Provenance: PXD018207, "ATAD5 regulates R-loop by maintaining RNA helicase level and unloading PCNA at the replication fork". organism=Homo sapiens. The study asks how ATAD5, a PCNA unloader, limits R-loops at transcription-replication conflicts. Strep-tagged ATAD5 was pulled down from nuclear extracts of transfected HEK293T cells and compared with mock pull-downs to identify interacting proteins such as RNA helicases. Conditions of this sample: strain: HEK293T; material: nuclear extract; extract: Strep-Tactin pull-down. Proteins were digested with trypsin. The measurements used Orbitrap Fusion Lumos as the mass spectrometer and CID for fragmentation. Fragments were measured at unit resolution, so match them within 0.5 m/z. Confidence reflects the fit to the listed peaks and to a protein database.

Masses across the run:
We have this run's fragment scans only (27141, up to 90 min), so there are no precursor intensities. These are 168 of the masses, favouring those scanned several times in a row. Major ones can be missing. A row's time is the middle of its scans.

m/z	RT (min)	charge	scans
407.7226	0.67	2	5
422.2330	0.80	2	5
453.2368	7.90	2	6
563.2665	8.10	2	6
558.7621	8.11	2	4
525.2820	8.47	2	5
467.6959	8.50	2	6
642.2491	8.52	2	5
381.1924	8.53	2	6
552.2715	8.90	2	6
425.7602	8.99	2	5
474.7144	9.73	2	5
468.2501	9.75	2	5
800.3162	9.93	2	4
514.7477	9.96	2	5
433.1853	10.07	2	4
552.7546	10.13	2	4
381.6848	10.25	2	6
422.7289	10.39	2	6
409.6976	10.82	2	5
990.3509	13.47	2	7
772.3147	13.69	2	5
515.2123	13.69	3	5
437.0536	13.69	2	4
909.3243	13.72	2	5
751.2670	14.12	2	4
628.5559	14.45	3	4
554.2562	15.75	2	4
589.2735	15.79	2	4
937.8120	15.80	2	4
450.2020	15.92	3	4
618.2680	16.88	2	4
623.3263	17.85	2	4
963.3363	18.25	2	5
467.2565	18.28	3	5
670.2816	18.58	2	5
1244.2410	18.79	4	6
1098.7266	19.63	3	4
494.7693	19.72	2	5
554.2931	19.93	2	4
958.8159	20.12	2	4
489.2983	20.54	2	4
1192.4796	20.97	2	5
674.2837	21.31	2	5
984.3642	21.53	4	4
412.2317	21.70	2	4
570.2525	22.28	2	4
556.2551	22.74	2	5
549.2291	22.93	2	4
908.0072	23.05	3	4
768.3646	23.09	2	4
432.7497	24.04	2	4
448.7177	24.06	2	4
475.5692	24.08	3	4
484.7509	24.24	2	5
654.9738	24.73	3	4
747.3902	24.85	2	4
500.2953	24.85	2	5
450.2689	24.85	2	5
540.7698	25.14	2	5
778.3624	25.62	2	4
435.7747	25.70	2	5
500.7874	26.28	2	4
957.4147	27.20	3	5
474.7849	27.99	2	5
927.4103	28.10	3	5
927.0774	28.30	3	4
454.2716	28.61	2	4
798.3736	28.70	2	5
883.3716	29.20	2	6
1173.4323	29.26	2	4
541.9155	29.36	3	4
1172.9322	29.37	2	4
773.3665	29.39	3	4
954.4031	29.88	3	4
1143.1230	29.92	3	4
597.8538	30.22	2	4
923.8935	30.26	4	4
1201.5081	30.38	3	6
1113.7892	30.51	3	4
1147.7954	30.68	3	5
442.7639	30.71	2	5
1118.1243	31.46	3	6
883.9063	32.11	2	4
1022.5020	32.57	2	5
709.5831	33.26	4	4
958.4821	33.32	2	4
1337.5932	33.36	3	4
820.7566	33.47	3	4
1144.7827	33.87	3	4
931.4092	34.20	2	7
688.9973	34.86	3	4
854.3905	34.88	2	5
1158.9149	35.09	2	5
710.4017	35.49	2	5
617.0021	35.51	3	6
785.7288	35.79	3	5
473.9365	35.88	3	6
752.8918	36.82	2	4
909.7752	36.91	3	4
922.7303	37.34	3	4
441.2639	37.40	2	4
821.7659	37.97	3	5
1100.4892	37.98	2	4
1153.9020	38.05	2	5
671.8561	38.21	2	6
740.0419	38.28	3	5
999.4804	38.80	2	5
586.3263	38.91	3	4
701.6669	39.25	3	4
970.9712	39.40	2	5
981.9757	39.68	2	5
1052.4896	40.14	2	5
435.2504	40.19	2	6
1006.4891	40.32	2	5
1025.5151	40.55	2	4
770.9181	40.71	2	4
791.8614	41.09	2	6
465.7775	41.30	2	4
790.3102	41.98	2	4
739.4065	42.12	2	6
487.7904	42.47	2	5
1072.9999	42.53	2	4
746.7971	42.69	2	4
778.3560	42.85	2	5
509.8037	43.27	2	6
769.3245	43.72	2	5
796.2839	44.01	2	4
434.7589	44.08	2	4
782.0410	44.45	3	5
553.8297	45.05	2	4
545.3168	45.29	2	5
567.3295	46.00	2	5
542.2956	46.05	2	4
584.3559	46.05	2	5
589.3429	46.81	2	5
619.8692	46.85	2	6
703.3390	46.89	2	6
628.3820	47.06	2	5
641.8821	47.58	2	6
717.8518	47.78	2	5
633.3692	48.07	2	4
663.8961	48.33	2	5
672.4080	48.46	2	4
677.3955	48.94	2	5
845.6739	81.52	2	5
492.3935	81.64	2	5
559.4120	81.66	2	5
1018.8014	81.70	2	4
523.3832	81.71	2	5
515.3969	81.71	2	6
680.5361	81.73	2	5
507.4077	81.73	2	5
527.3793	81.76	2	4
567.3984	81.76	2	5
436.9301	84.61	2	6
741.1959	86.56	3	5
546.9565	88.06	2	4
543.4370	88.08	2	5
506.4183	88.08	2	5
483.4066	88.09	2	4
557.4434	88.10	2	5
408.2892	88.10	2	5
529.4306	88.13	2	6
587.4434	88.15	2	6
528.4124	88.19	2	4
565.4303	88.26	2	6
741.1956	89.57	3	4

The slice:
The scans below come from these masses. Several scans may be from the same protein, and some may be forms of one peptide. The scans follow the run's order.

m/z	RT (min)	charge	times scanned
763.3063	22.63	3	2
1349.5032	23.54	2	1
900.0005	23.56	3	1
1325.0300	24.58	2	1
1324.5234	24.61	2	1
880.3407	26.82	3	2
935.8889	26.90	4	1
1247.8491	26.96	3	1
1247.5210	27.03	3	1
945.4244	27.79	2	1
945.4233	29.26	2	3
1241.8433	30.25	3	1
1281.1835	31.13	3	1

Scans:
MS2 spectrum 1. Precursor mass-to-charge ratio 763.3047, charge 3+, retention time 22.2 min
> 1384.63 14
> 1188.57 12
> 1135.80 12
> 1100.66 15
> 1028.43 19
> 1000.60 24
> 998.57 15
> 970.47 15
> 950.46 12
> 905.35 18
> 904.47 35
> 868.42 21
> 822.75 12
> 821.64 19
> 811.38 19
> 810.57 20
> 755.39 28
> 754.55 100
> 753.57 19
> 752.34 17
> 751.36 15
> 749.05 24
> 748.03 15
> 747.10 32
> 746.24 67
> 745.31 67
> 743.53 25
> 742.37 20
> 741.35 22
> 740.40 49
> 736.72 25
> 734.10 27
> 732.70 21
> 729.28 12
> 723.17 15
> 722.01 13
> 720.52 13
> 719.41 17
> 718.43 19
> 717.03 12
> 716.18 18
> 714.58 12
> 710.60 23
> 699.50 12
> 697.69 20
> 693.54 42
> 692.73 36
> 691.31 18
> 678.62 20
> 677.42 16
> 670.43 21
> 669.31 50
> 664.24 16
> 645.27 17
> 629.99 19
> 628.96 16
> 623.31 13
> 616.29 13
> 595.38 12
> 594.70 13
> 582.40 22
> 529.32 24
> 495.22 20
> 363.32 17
Best match: C(cam)KPVC(cam)C(cam)VPVC(cam)C(cam)GAASSC(cam)C(cam)R
Chance of being right: 0.99
From: Keratin-associated protein 10-11 (KRTAP10-11, P60412) (or a close relative), a common contaminant
Explained peaks: y5 = 669.31, y6 = 740.40, y12 2+ = 692.73, b7 = 904.47, y17 2+ = 1000.60, y4 = 582.40, y6 isotope = 741.35, y8 = 868.42, y5 isotope = 670.43, b14 2+ = 810.57, y3 = 495.22, y7 = 811.38, y9 = 1028.43, b7 isotope = 905.35, b5 = 645.27, b9 = 1100.66, y12 = 1384.63, y10 2+ = 594.70, y10 = 1188.57

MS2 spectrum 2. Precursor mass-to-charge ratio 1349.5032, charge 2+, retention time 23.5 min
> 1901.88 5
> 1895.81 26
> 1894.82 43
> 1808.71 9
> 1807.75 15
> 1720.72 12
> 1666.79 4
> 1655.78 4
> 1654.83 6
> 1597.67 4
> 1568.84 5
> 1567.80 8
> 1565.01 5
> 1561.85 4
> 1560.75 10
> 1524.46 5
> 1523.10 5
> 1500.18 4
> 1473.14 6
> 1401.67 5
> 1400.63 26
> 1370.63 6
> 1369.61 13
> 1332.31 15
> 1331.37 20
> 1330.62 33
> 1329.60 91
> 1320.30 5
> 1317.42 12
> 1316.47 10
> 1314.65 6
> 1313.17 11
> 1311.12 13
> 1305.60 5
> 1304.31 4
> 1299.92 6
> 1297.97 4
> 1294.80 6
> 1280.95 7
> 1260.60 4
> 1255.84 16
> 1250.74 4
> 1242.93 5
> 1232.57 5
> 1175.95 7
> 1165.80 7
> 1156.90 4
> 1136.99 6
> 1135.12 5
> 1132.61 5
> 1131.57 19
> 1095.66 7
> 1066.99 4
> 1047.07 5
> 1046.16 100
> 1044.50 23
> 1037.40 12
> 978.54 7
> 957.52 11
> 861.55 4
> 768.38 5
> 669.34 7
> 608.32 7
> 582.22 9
Best match: STC(cam)C(cam)VPVSSC(cam)C(cam)APTSSC(cam)QSSC(cam)C(cam)R
Chance of being right: 0.99
From: Keratin-associated protein 10-11 (KRTAP10-11, P60412) (or a close relative), a common contaminant
Explained peaks: y18 2+ = 1046.16, y11 = 1329.60, y16 = 1894.82, y11 isotope = 1330.62, y12 = 1400.63, y16 isotope = 1895.81, y8 = 1044.50, y9 = 1131.57, y21 2+ = 1255.84, y15 = 1807.75, b12 = 1369.61, y14 = 1720.72, y7 = 957.52, y13 = 1560.75, y15 isotope = 1808.71, y4 = 582.22, b14 = 1567.80, y5 = 669.34, y19 2+ = 1095.66, b5 = 608.32, b9 = 978.54, b15 = 1654.83, b12 isotope = 1370.63, y9 isotope = 1132.61, b17 = 1901.88, y12 isotope = 1401.67, y10 = 1232.57, b14 isotope = 1568.84, b15 isotope = 1655.78, y13 isotope = 1561.85

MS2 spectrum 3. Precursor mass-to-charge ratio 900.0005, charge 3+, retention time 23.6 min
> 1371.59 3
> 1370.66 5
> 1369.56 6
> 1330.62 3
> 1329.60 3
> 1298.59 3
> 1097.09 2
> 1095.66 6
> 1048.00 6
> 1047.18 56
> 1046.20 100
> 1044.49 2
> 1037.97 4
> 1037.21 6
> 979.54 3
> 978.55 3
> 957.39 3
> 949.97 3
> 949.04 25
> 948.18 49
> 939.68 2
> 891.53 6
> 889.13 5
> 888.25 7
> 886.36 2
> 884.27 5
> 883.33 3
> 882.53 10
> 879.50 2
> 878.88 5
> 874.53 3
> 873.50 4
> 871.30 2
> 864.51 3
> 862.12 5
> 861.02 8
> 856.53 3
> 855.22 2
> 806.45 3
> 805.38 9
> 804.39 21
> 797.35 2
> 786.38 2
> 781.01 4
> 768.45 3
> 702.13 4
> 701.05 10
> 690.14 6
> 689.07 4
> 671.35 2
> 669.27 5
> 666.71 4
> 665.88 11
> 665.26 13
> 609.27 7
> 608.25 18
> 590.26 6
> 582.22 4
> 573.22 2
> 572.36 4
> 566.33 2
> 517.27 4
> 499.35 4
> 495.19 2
Same neutral mass as scan 2, in a different charge state and at about the same time. Shared peaks include that scan's b12, y4, y5, y7, y8, y11, y18 2+ and y19 2+.
Best match: STC(cam)C(cam)VPVSSC(cam)C(cam)APTSSC(cam)QSSC(cam)C(cam)R
Chance of being right: 0.99
From: Keratin-associated protein 10-11 (KRTAP10-11, P60412) (or a close relative), a common contaminant
Explained peaks: y18 2+ = 1046.20, y16 2+ = 948.18, b7 = 804.39, b5 = 608.25, y11 2+ = 665.26, y12 2+ = 701.05, b7 isotope = 805.38, y14 2+ = 861.02, b5 isotope = 609.27, b8 = 891.53, b12 = 1369.56, y19 2+ = 1095.66, b5-H2O = 590.26, b12 isotope = 1370.66, y5 = 669.27, y13 2+ = 781.01, y4 = 582.22, b9 = 978.55, y11 = 1329.60, y11 isotope = 1330.62, b11 = 1298.59, y7 = 957.39, b7-H2O = 786.38, y8 = 1044.49, y6 = 797.35, y3 = 495.19

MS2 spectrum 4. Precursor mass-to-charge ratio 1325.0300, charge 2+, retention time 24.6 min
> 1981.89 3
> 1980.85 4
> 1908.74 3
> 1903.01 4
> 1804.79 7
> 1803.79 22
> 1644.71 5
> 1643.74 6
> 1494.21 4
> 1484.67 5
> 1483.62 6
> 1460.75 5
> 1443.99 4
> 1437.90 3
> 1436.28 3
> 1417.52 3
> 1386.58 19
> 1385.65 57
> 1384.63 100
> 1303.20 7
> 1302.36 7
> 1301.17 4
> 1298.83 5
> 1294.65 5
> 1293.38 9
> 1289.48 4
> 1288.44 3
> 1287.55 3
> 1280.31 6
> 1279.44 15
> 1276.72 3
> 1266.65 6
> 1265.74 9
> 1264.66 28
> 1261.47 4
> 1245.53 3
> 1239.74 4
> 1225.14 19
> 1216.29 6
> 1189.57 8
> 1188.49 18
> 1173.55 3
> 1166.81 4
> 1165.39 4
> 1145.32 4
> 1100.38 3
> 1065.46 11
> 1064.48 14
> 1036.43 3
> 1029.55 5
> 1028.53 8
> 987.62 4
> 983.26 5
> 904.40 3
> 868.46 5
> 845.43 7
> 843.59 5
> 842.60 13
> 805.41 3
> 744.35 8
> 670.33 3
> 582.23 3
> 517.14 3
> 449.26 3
Best match: TVC(cam)C(cam)KPVC(cam)C(cam)VPVC(cam)C(cam)GAASSC(cam)C(cam)R as its M+1 isotope
Chance of being right: 0.99
From: Keratin-associated protein 10-11 (KRTAP10-11, P60412) (or a close relative), a common contaminant
Explained peaks: y12 = 1384.63, y12 isotope = 1385.65, b10 = 1264.66, y15 = 1803.79, y10 = 1188.49, y18 2+ = 1064.48, b10 isotope = 1265.74, y10 isotope = 1189.57, y9 = 1028.53, y15 isotope = 1804.79, b7 = 845.43, y13 = 1483.62, y14 = 1643.74, y13 isotope = 1484.67, b12 = 1460.75, y8 = 868.46, y14 isotope = 1644.71, y9 isotope = 1029.55, b8-H2O = 987.62, y11 = 1287.55, y11 isotope = 1288.44, y4 = 582.23, b16 = 1908.74

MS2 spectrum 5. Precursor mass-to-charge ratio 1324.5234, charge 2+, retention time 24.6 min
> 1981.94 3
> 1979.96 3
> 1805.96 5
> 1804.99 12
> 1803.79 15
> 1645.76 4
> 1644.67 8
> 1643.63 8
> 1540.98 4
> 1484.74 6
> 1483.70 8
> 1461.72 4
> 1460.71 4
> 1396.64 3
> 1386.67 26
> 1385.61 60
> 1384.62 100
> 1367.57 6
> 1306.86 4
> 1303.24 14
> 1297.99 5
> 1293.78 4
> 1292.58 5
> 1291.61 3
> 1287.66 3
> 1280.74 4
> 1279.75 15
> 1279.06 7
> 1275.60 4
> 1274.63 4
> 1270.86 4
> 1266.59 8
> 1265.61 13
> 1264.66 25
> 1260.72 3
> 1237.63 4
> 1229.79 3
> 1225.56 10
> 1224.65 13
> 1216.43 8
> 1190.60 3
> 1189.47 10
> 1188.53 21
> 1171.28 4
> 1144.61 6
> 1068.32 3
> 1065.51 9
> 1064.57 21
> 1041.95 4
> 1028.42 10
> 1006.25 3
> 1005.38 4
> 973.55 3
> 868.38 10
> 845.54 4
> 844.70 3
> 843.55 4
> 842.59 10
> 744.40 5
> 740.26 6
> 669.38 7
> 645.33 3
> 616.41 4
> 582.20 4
Compared with scan 1, this peptide measures about 360.14 Da heavier. Shared peaks include scan 1's y4, y5, y6, y8, y9, y10 and y12. Moved by the same mass: scan 1's b5 to 1005.38 (b8 here), b7 to 1264.66 (b10 here), b9 to 1460.71 (b12 here).
Best match: TVC(cam)C(cam)KPVC(cam)C(cam)VPVC(cam)C(cam)GAASSC(cam)C(cam)R
Chance of being right: 0.99
From: Keratin-associated protein 10-11 (KRTAP10-11, P60412) (or a close relative), a common contaminant
Explained peaks: y12 = 1384.62, y12 isotope = 1385.61, b10 = 1264.66, y10 = 1188.53, y18 2+ = 1064.57, y15 = 1803.79, y20 2+ = 1224.65, b10 isotope = 1265.61, y8 = 868.38, y10 isotope = 1189.47, y9 = 1028.42, y14 = 1643.63, y13 = 1483.70, y14 isotope = 1644.67, y5 = 669.38, y6 = 740.26, y13 isotope = 1484.74, y19 2+ = 1144.61, y12-NH3 = 1367.57, b12 isotope = 1461.72, b7 = 845.54, b8 = 1005.38, b12 = 1460.71, y4 = 582.20, y17-H2O = 1981.94, b17 = 1979.96, y11 = 1287.66

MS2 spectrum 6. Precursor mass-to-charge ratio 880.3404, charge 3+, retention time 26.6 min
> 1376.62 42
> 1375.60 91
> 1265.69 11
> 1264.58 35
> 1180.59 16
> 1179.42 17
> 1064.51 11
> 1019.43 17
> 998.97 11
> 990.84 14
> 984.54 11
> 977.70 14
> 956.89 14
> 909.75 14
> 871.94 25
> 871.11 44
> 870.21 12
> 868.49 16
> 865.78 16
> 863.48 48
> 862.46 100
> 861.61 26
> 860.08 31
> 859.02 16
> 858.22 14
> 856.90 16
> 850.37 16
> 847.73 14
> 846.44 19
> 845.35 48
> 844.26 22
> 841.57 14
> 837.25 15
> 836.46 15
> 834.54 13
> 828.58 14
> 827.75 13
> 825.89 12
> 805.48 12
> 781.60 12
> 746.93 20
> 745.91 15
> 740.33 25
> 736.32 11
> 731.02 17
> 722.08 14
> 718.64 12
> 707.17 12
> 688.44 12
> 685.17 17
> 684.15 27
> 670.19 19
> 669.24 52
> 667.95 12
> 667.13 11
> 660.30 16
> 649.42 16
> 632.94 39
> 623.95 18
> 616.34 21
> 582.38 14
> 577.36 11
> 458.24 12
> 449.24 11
Best match: unknown

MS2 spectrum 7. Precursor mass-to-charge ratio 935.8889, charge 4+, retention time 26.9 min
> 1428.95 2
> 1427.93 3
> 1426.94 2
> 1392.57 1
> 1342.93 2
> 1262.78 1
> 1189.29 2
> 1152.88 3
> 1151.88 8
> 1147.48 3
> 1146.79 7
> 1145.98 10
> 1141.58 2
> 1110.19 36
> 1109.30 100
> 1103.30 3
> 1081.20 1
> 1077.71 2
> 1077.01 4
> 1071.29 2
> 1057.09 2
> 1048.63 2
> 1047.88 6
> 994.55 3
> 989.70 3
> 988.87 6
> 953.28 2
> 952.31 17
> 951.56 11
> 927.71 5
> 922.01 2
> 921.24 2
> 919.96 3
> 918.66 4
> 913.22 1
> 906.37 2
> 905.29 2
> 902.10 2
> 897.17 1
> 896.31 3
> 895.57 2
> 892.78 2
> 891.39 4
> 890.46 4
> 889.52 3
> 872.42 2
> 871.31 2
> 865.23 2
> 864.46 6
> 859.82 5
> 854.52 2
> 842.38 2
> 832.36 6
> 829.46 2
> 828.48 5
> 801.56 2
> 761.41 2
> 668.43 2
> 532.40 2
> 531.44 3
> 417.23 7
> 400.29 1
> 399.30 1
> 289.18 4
Best match: C(cam)QQPSC(cam)QPAC(cam)C(cam)TTSC(cam)C(cam)RPSSSVSLLC(cam)HPVC(cam)R
Chance of being right: 0.99
From: Keratin-associated protein 10-11 (KRTAP10-11, P60412) (or a close relative), a common contaminant
Explained peaks: y28 3+ = 1109.30, y24 3+ = 951.56, y29-H2O 3+ or y29-NH3 3+ = 1145.98, y6 = 828.48, b2 = 289.18, b7 = 889.52, y4 = 531.44, y5 = 668.43, b7-H2O = 871.31, y24 2+ = 1426.94, b7-H2O isotope = 872.42, y6 isotope = 829.46

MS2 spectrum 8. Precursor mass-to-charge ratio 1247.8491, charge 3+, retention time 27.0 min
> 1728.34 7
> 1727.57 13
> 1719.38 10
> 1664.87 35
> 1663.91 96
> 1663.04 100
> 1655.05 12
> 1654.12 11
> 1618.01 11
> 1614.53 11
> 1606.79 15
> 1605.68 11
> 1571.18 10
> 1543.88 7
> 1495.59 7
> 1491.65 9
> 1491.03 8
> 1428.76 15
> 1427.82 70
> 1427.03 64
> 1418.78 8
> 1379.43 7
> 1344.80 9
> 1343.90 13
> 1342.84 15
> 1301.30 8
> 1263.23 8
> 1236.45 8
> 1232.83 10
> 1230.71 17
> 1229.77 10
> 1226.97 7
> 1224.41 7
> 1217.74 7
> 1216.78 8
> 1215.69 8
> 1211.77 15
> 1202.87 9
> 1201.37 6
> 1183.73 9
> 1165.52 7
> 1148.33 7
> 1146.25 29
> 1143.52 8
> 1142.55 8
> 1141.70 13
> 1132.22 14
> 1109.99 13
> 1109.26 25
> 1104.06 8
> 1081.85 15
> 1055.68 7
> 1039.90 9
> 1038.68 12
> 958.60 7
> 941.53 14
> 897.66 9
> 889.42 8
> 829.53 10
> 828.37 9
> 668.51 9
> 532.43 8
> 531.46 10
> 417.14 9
Best match: not identified

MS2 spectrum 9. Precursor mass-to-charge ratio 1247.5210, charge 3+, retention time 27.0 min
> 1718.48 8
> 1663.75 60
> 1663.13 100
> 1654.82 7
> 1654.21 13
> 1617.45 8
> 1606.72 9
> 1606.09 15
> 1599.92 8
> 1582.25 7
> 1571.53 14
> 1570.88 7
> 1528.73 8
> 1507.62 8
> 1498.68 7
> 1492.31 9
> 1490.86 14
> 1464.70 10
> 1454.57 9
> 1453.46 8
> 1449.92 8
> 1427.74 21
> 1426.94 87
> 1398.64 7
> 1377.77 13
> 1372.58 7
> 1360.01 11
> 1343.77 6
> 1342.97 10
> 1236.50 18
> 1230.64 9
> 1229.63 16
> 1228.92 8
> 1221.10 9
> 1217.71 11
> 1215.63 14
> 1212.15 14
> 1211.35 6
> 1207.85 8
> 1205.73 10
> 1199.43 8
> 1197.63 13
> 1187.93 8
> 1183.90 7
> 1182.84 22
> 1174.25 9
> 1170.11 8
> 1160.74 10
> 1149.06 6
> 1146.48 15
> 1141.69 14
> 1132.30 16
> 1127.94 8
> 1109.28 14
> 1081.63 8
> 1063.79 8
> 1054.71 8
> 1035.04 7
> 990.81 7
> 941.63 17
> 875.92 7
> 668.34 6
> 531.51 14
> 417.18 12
The same neutral mass as scan 7, in a different charge state and at about the same time. Shared peaks include scan 7's y4, y5, y24 2+ and y28 3+.
Best match: C(cam)QQPSC(cam)QPAC(cam)C(cam)TTSC(cam)C(cam)RPSSSVSLLC(cam)HPVC(cam)R
Chance of being right: 0.99
From: Keratin-associated protein 10-11 (KRTAP10-11, P60412) (or a close relative), a common contaminant
Explained peaks: y28 2+ = 1663.13, y24 2+ = 1426.94, y20 2+ = 1182.84, y7 = 941.63, y19 2+ = 1132.30, b27 2+ = 1606.09, y4 = 531.51, y9 = 1141.69, y28 3+ = 1109.28, y25 2+ = 1490.86, b11 = 1377.77, b10 = 1217.71, y22 2+ = 1342.97, y8 = 1054.71, y18 2+ = 1081.63, b20 2+ = 1207.85, y26 2+ = 1570.88, y5 = 668.34

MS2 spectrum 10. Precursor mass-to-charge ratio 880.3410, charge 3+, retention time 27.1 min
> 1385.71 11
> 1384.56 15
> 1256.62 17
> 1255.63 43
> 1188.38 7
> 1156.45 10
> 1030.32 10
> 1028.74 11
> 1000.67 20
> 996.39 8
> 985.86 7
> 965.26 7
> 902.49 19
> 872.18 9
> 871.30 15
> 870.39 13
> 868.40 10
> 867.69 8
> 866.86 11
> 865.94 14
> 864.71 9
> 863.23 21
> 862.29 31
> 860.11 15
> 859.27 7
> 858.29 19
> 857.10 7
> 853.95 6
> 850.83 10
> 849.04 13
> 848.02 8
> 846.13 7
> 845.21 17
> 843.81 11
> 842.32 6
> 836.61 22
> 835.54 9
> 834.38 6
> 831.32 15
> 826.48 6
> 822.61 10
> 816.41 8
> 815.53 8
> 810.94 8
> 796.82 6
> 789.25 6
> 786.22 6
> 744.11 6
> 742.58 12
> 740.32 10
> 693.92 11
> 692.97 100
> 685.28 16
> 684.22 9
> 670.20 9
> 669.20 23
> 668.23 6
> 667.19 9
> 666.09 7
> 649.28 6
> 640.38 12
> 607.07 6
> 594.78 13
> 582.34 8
Compared with scan 5, the neutral mass is about 9.03 Da lighter. Recurring here: that scan's y4, y5, y6, y8, y10 and y12. Moved by the same mass: that scan's b7 to 836.61, b8 to 996.39, b10 to 1255.63.
Best match: TVC(triox)C(cam)KPVC(cam)C(cam)VPVC(cam)C(cam)GAASSC(cam)C(cam)R
Chance of being right: 0.85
From: Keratin-associated protein 10-11 (KRTAP10-11, P60412) (or a close relative), a common contaminant
Explained peaks: y12 2+ = 692.97, b10 = 1255.63, y5 = 669.20, b7 = 836.61, y17 2+ = 1000.67, y15 2+ = 902.49, b10 isotope = 1256.62, y12 = 1384.56, y10 2+ = 594.78, b5 = 640.38, y13 2+ = 742.58, y12 isotope = 1385.71, y14 2+ = 822.61, y8 = 868.40, y6 = 740.32, b9 = 1156.45, y5 isotope = 670.20, b8 = 996.39, y4 = 582.34, b17 2+ = 985.86, y10 = 1188.38

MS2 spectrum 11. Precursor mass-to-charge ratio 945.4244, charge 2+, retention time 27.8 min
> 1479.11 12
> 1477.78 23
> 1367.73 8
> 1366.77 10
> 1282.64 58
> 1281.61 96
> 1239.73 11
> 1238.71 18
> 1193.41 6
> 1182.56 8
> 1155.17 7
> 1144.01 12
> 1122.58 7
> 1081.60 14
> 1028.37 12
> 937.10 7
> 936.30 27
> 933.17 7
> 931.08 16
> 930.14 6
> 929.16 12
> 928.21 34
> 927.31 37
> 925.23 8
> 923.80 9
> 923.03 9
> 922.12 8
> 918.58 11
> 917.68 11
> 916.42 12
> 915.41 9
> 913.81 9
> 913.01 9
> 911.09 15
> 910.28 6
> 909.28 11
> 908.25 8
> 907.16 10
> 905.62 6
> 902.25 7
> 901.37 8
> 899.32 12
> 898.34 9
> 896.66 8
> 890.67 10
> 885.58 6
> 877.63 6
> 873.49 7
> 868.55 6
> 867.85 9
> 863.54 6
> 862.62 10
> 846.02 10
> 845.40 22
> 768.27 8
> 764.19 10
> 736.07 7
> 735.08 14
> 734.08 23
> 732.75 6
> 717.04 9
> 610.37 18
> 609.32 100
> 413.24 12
Best match: TVYC(cam)KPIC(cam)C(cam)VPVC(triox)SR
Chance of being right: 0.85
From: Keratin-associated protein 10-11 (KRTAP10-11, P60412) (or a close relative), a common contaminant
Explained peaks: y5 = 609.32, b10 = 1281.61, b10 isotope = 1282.64, precursor-H2O 2+ = 936.30, b12 = 1477.78, y13 2+ or b7-NH3 = 845.40, y5 isotope = 610.37, y10 = 1238.71, y8 = 1028.37, y3 = 413.24, y10 isotope = 1239.73, y12 2+ = 764.19, b7 = 862.62, y11 = 1366.77, b9 = 1182.56, y11 isotope = 1367.73, y7 = 868.55, b7 isotope = 863.54

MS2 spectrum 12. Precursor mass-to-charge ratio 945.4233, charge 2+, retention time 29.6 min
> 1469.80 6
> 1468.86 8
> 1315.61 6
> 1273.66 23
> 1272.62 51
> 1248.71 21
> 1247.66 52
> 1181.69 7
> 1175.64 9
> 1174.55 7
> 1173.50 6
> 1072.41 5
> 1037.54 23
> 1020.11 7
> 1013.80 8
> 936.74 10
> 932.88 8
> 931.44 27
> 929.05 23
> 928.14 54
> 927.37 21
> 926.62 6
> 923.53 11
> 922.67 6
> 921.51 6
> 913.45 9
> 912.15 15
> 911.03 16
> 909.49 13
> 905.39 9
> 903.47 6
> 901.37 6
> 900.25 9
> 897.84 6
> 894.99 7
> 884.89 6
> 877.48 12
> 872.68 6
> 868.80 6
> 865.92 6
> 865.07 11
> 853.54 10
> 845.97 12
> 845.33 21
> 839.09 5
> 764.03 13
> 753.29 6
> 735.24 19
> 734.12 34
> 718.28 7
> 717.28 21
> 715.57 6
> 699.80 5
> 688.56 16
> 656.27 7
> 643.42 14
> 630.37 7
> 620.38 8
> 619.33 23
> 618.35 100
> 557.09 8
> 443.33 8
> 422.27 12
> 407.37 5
Best match: TVYC(triox)KPIC(cam)C(cam)VPVC(cam)SR
Chance of being right: 0.90
From: Keratin-associated protein 10-11 (KRTAP10-11, P60412) (or a close relative), a common contaminant
Explained peaks: y5 = 618.35, y10 = 1247.66, b10 = 1272.62, y8 = 1037.54, y5 isotope = 619.33, b10 isotope = 1273.66, y10 isotope = 1248.71, y11 2+ = 688.56, b5 = 643.42, y12 2+ = 764.03, y7 = 877.48, y3 = 422.27, b7 = 853.54, precursor-H2O 2+ = 936.74, b12 = 1468.86, y14 2+ = 894.99, b12 isotope = 1469.80, b9 = 1173.50

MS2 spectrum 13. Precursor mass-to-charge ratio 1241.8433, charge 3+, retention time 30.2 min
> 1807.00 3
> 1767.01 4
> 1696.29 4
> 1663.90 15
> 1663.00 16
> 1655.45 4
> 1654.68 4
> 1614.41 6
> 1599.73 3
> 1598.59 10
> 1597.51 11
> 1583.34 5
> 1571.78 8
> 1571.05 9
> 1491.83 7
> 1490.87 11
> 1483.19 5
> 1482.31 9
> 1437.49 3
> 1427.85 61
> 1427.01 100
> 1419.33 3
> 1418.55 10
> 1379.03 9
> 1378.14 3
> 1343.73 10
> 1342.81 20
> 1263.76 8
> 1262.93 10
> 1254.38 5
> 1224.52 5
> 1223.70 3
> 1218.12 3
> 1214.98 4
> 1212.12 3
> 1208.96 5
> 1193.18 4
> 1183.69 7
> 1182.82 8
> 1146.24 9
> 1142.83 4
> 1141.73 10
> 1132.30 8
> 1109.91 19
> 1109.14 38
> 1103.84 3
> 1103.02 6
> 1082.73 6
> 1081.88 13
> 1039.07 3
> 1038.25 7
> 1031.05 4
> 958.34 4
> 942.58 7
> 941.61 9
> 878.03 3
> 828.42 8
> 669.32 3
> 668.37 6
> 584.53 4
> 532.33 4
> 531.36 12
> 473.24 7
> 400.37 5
Best match: C(cam)Q(-nh3)QPSC(cam)QPAC(cam)C(cam)TTSC(cam)C(cam)RPSSSVSLLC(cam)HPVC(cam)R
Chance of being right: 0.35
Alternative assignments: C(cam)QQ(-nh3)PSC(cam)QPAC(cam)C(cam)TTSC(cam)C(cam)RPSSSVSLLC(cam)HPVC(cam)R (confidence 0.35)
The doubt is over which residue is modified.
From: Keratin-associated protein 10-11 (KRTAP10-11, P60412) (or a close relative), a common contaminant, if the peptide is right
Explained peaks under the best match: y24 2+ = 1427.01, y28 3+ = 1109.14, y22 2+ = 1342.81, y28 2+ = 1663.00, y18 2+ = 1081.88, y4 = 531.36, b27 2+ = 1597.51, y25 2+ = 1490.87, y21 2+ = 1262.93, y9 = 1141.73, y7 = 941.61, y26 2+ = 1571.05, y20 2+ = 1182.82, y6 = 828.42, y19 2+ = 1132.30, y17 2+ = 1038.25, y7 isotope = 942.58, y5 = 668.37, y27 2+ = 1614.41, b3 = 400.37, y16 2+ = 958.34, y9 isotope = 1142.83, y4 isotope = 532.33, y15 2+ = 878.03, y23 2+ = 1378.14, y10-NH3 = 1223.70, y5 isotope = 669.32

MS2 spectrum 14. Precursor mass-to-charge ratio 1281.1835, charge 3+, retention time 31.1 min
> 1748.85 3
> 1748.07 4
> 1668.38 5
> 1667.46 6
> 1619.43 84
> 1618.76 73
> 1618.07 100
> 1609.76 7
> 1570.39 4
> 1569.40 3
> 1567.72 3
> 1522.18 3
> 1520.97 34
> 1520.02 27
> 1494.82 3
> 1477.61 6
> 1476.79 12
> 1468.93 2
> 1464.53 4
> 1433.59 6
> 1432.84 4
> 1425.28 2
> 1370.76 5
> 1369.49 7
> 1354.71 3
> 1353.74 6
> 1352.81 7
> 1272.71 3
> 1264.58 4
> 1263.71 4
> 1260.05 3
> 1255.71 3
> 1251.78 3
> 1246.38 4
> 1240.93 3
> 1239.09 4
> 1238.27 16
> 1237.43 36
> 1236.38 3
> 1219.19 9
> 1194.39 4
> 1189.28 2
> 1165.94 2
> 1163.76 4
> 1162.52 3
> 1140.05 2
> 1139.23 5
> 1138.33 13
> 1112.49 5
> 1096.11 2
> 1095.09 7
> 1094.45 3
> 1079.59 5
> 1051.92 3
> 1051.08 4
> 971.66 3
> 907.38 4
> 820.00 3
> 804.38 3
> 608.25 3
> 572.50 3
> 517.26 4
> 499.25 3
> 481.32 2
Against scan 2, this peptide measures about 1143.54 Da heavier. The peaks in common include that scan's b5, b12 and b14. Moved by the same mass, divided by the ion's charge: scan 2's y18 2+ to 1618.07 (y28 2+ here).
Best match: STC(cam)C(cam)VPVSSC(cam)C(cam)APTSSC(cam)QSSC(cam)C(cam)RPASC(cam)VSLLC(cam)R
Chance of being right: 0.90
From: Keratin-associated protein 10-11 (KRTAP10-11, P60412) (or a close relative), a common contaminant
Explained peaks: y28 2+ = 1618.07, y21 2+ = 1237.43, y26 2+ = 1520.02, b10 = 1138.33, b12 = 1369.49, b10 isotope = 1139.23, y7 = 907.38, y17 2+ = 1051.08, y10 = 1162.52, y18 2+ = 1094.45, b5 = 608.25, y22 2+ = 1272.71, b14 = 1567.72, b7 = 804.38

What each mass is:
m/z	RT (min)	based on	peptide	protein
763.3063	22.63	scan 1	C(cam)KPVC(cam)C(cam)VPVC(cam)C(cam)GAASSC(cam)C(cam)R	KRTAP10-11 (or a close relative), a contaminant
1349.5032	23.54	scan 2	STC(cam)C(cam)VPVSSC(cam)C(cam)APTSSC(cam)QSSC(cam)C(cam)R	KRTAP10-11 (or a close relative), a contaminant
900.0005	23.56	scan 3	STC(cam)C(cam)VPVSSC(cam)C(cam)APTSSC(cam)QSSC(cam)C(cam)R	KRTAP10-11 (or a close relative), a contaminant
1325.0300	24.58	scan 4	TVC(cam)C(cam)KPVC(cam)C(cam)VPVC(cam)C(cam)GAASSC(cam)C(cam)R as its M+1 isotope	KRTAP10-11 (or a close relative), a contaminant
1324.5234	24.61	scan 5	TVC(cam)C(cam)KPVC(cam)C(cam)VPVC(cam)C(cam)GAASSC(cam)C(cam)R	KRTAP10-11 (or a close relative), a contaminant
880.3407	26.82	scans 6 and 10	TVC(triox)C(cam)KPVC(cam)C(cam)VPVC(cam)C(cam)GAASSC(cam)C(cam)R	KRTAP10-11 (or a close relative), a contaminant
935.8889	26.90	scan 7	C(cam)QQPSC(cam)QPAC(cam)C(cam)TTSC(cam)C(cam)RPSSSVSLLC(cam)HPVC(cam)R	KRTAP10-11 (or a close relative), a contaminant
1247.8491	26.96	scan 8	unknown	-
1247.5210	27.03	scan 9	C(cam)QQPSC(cam)QPAC(cam)C(cam)TTSC(cam)C(cam)RPSSSVSLLC(cam)HPVC(cam)R	KRTAP10-11 (or a close relative), a contaminant
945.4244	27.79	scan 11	TVYC(cam)KPIC(cam)C(cam)VPVC(triox)SR	KRTAP10-11 (or a close relative), a contaminant
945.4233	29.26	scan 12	TVYC(triox)KPIC(cam)C(cam)VPVC(cam)SR	KRTAP10-11 (or a close relative), a contaminant
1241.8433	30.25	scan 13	C(cam)Q(-nh3)QPSC(cam)QPAC(cam)C(cam)TTSC(cam)C(cam)RPSSSVSLLC(cam)HPVC(cam)R (only a guess)	KRTAP10-11 (or a close relative), a contaminant, if the peptide is right
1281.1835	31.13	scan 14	STC(cam)C(cam)VPVSSC(cam)C(cam)APTSSC(cam)QSSC(cam)C(cam)RPASC(cam)VSLLC(cam)R	KRTAP10-11 (or a close relative), a contaminant

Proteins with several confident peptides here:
- Scans 1, 2, 3, 4, 5, 7, 9, 10, 11, 12 and 14: 6 peptides of Keratin-associated protein 10-11 (KRTAP10-11, P60412), a common contaminant. These scans cover residues 107-128, 196-210 and 216-279 of its 298 residues. Scan 13 may belong here too.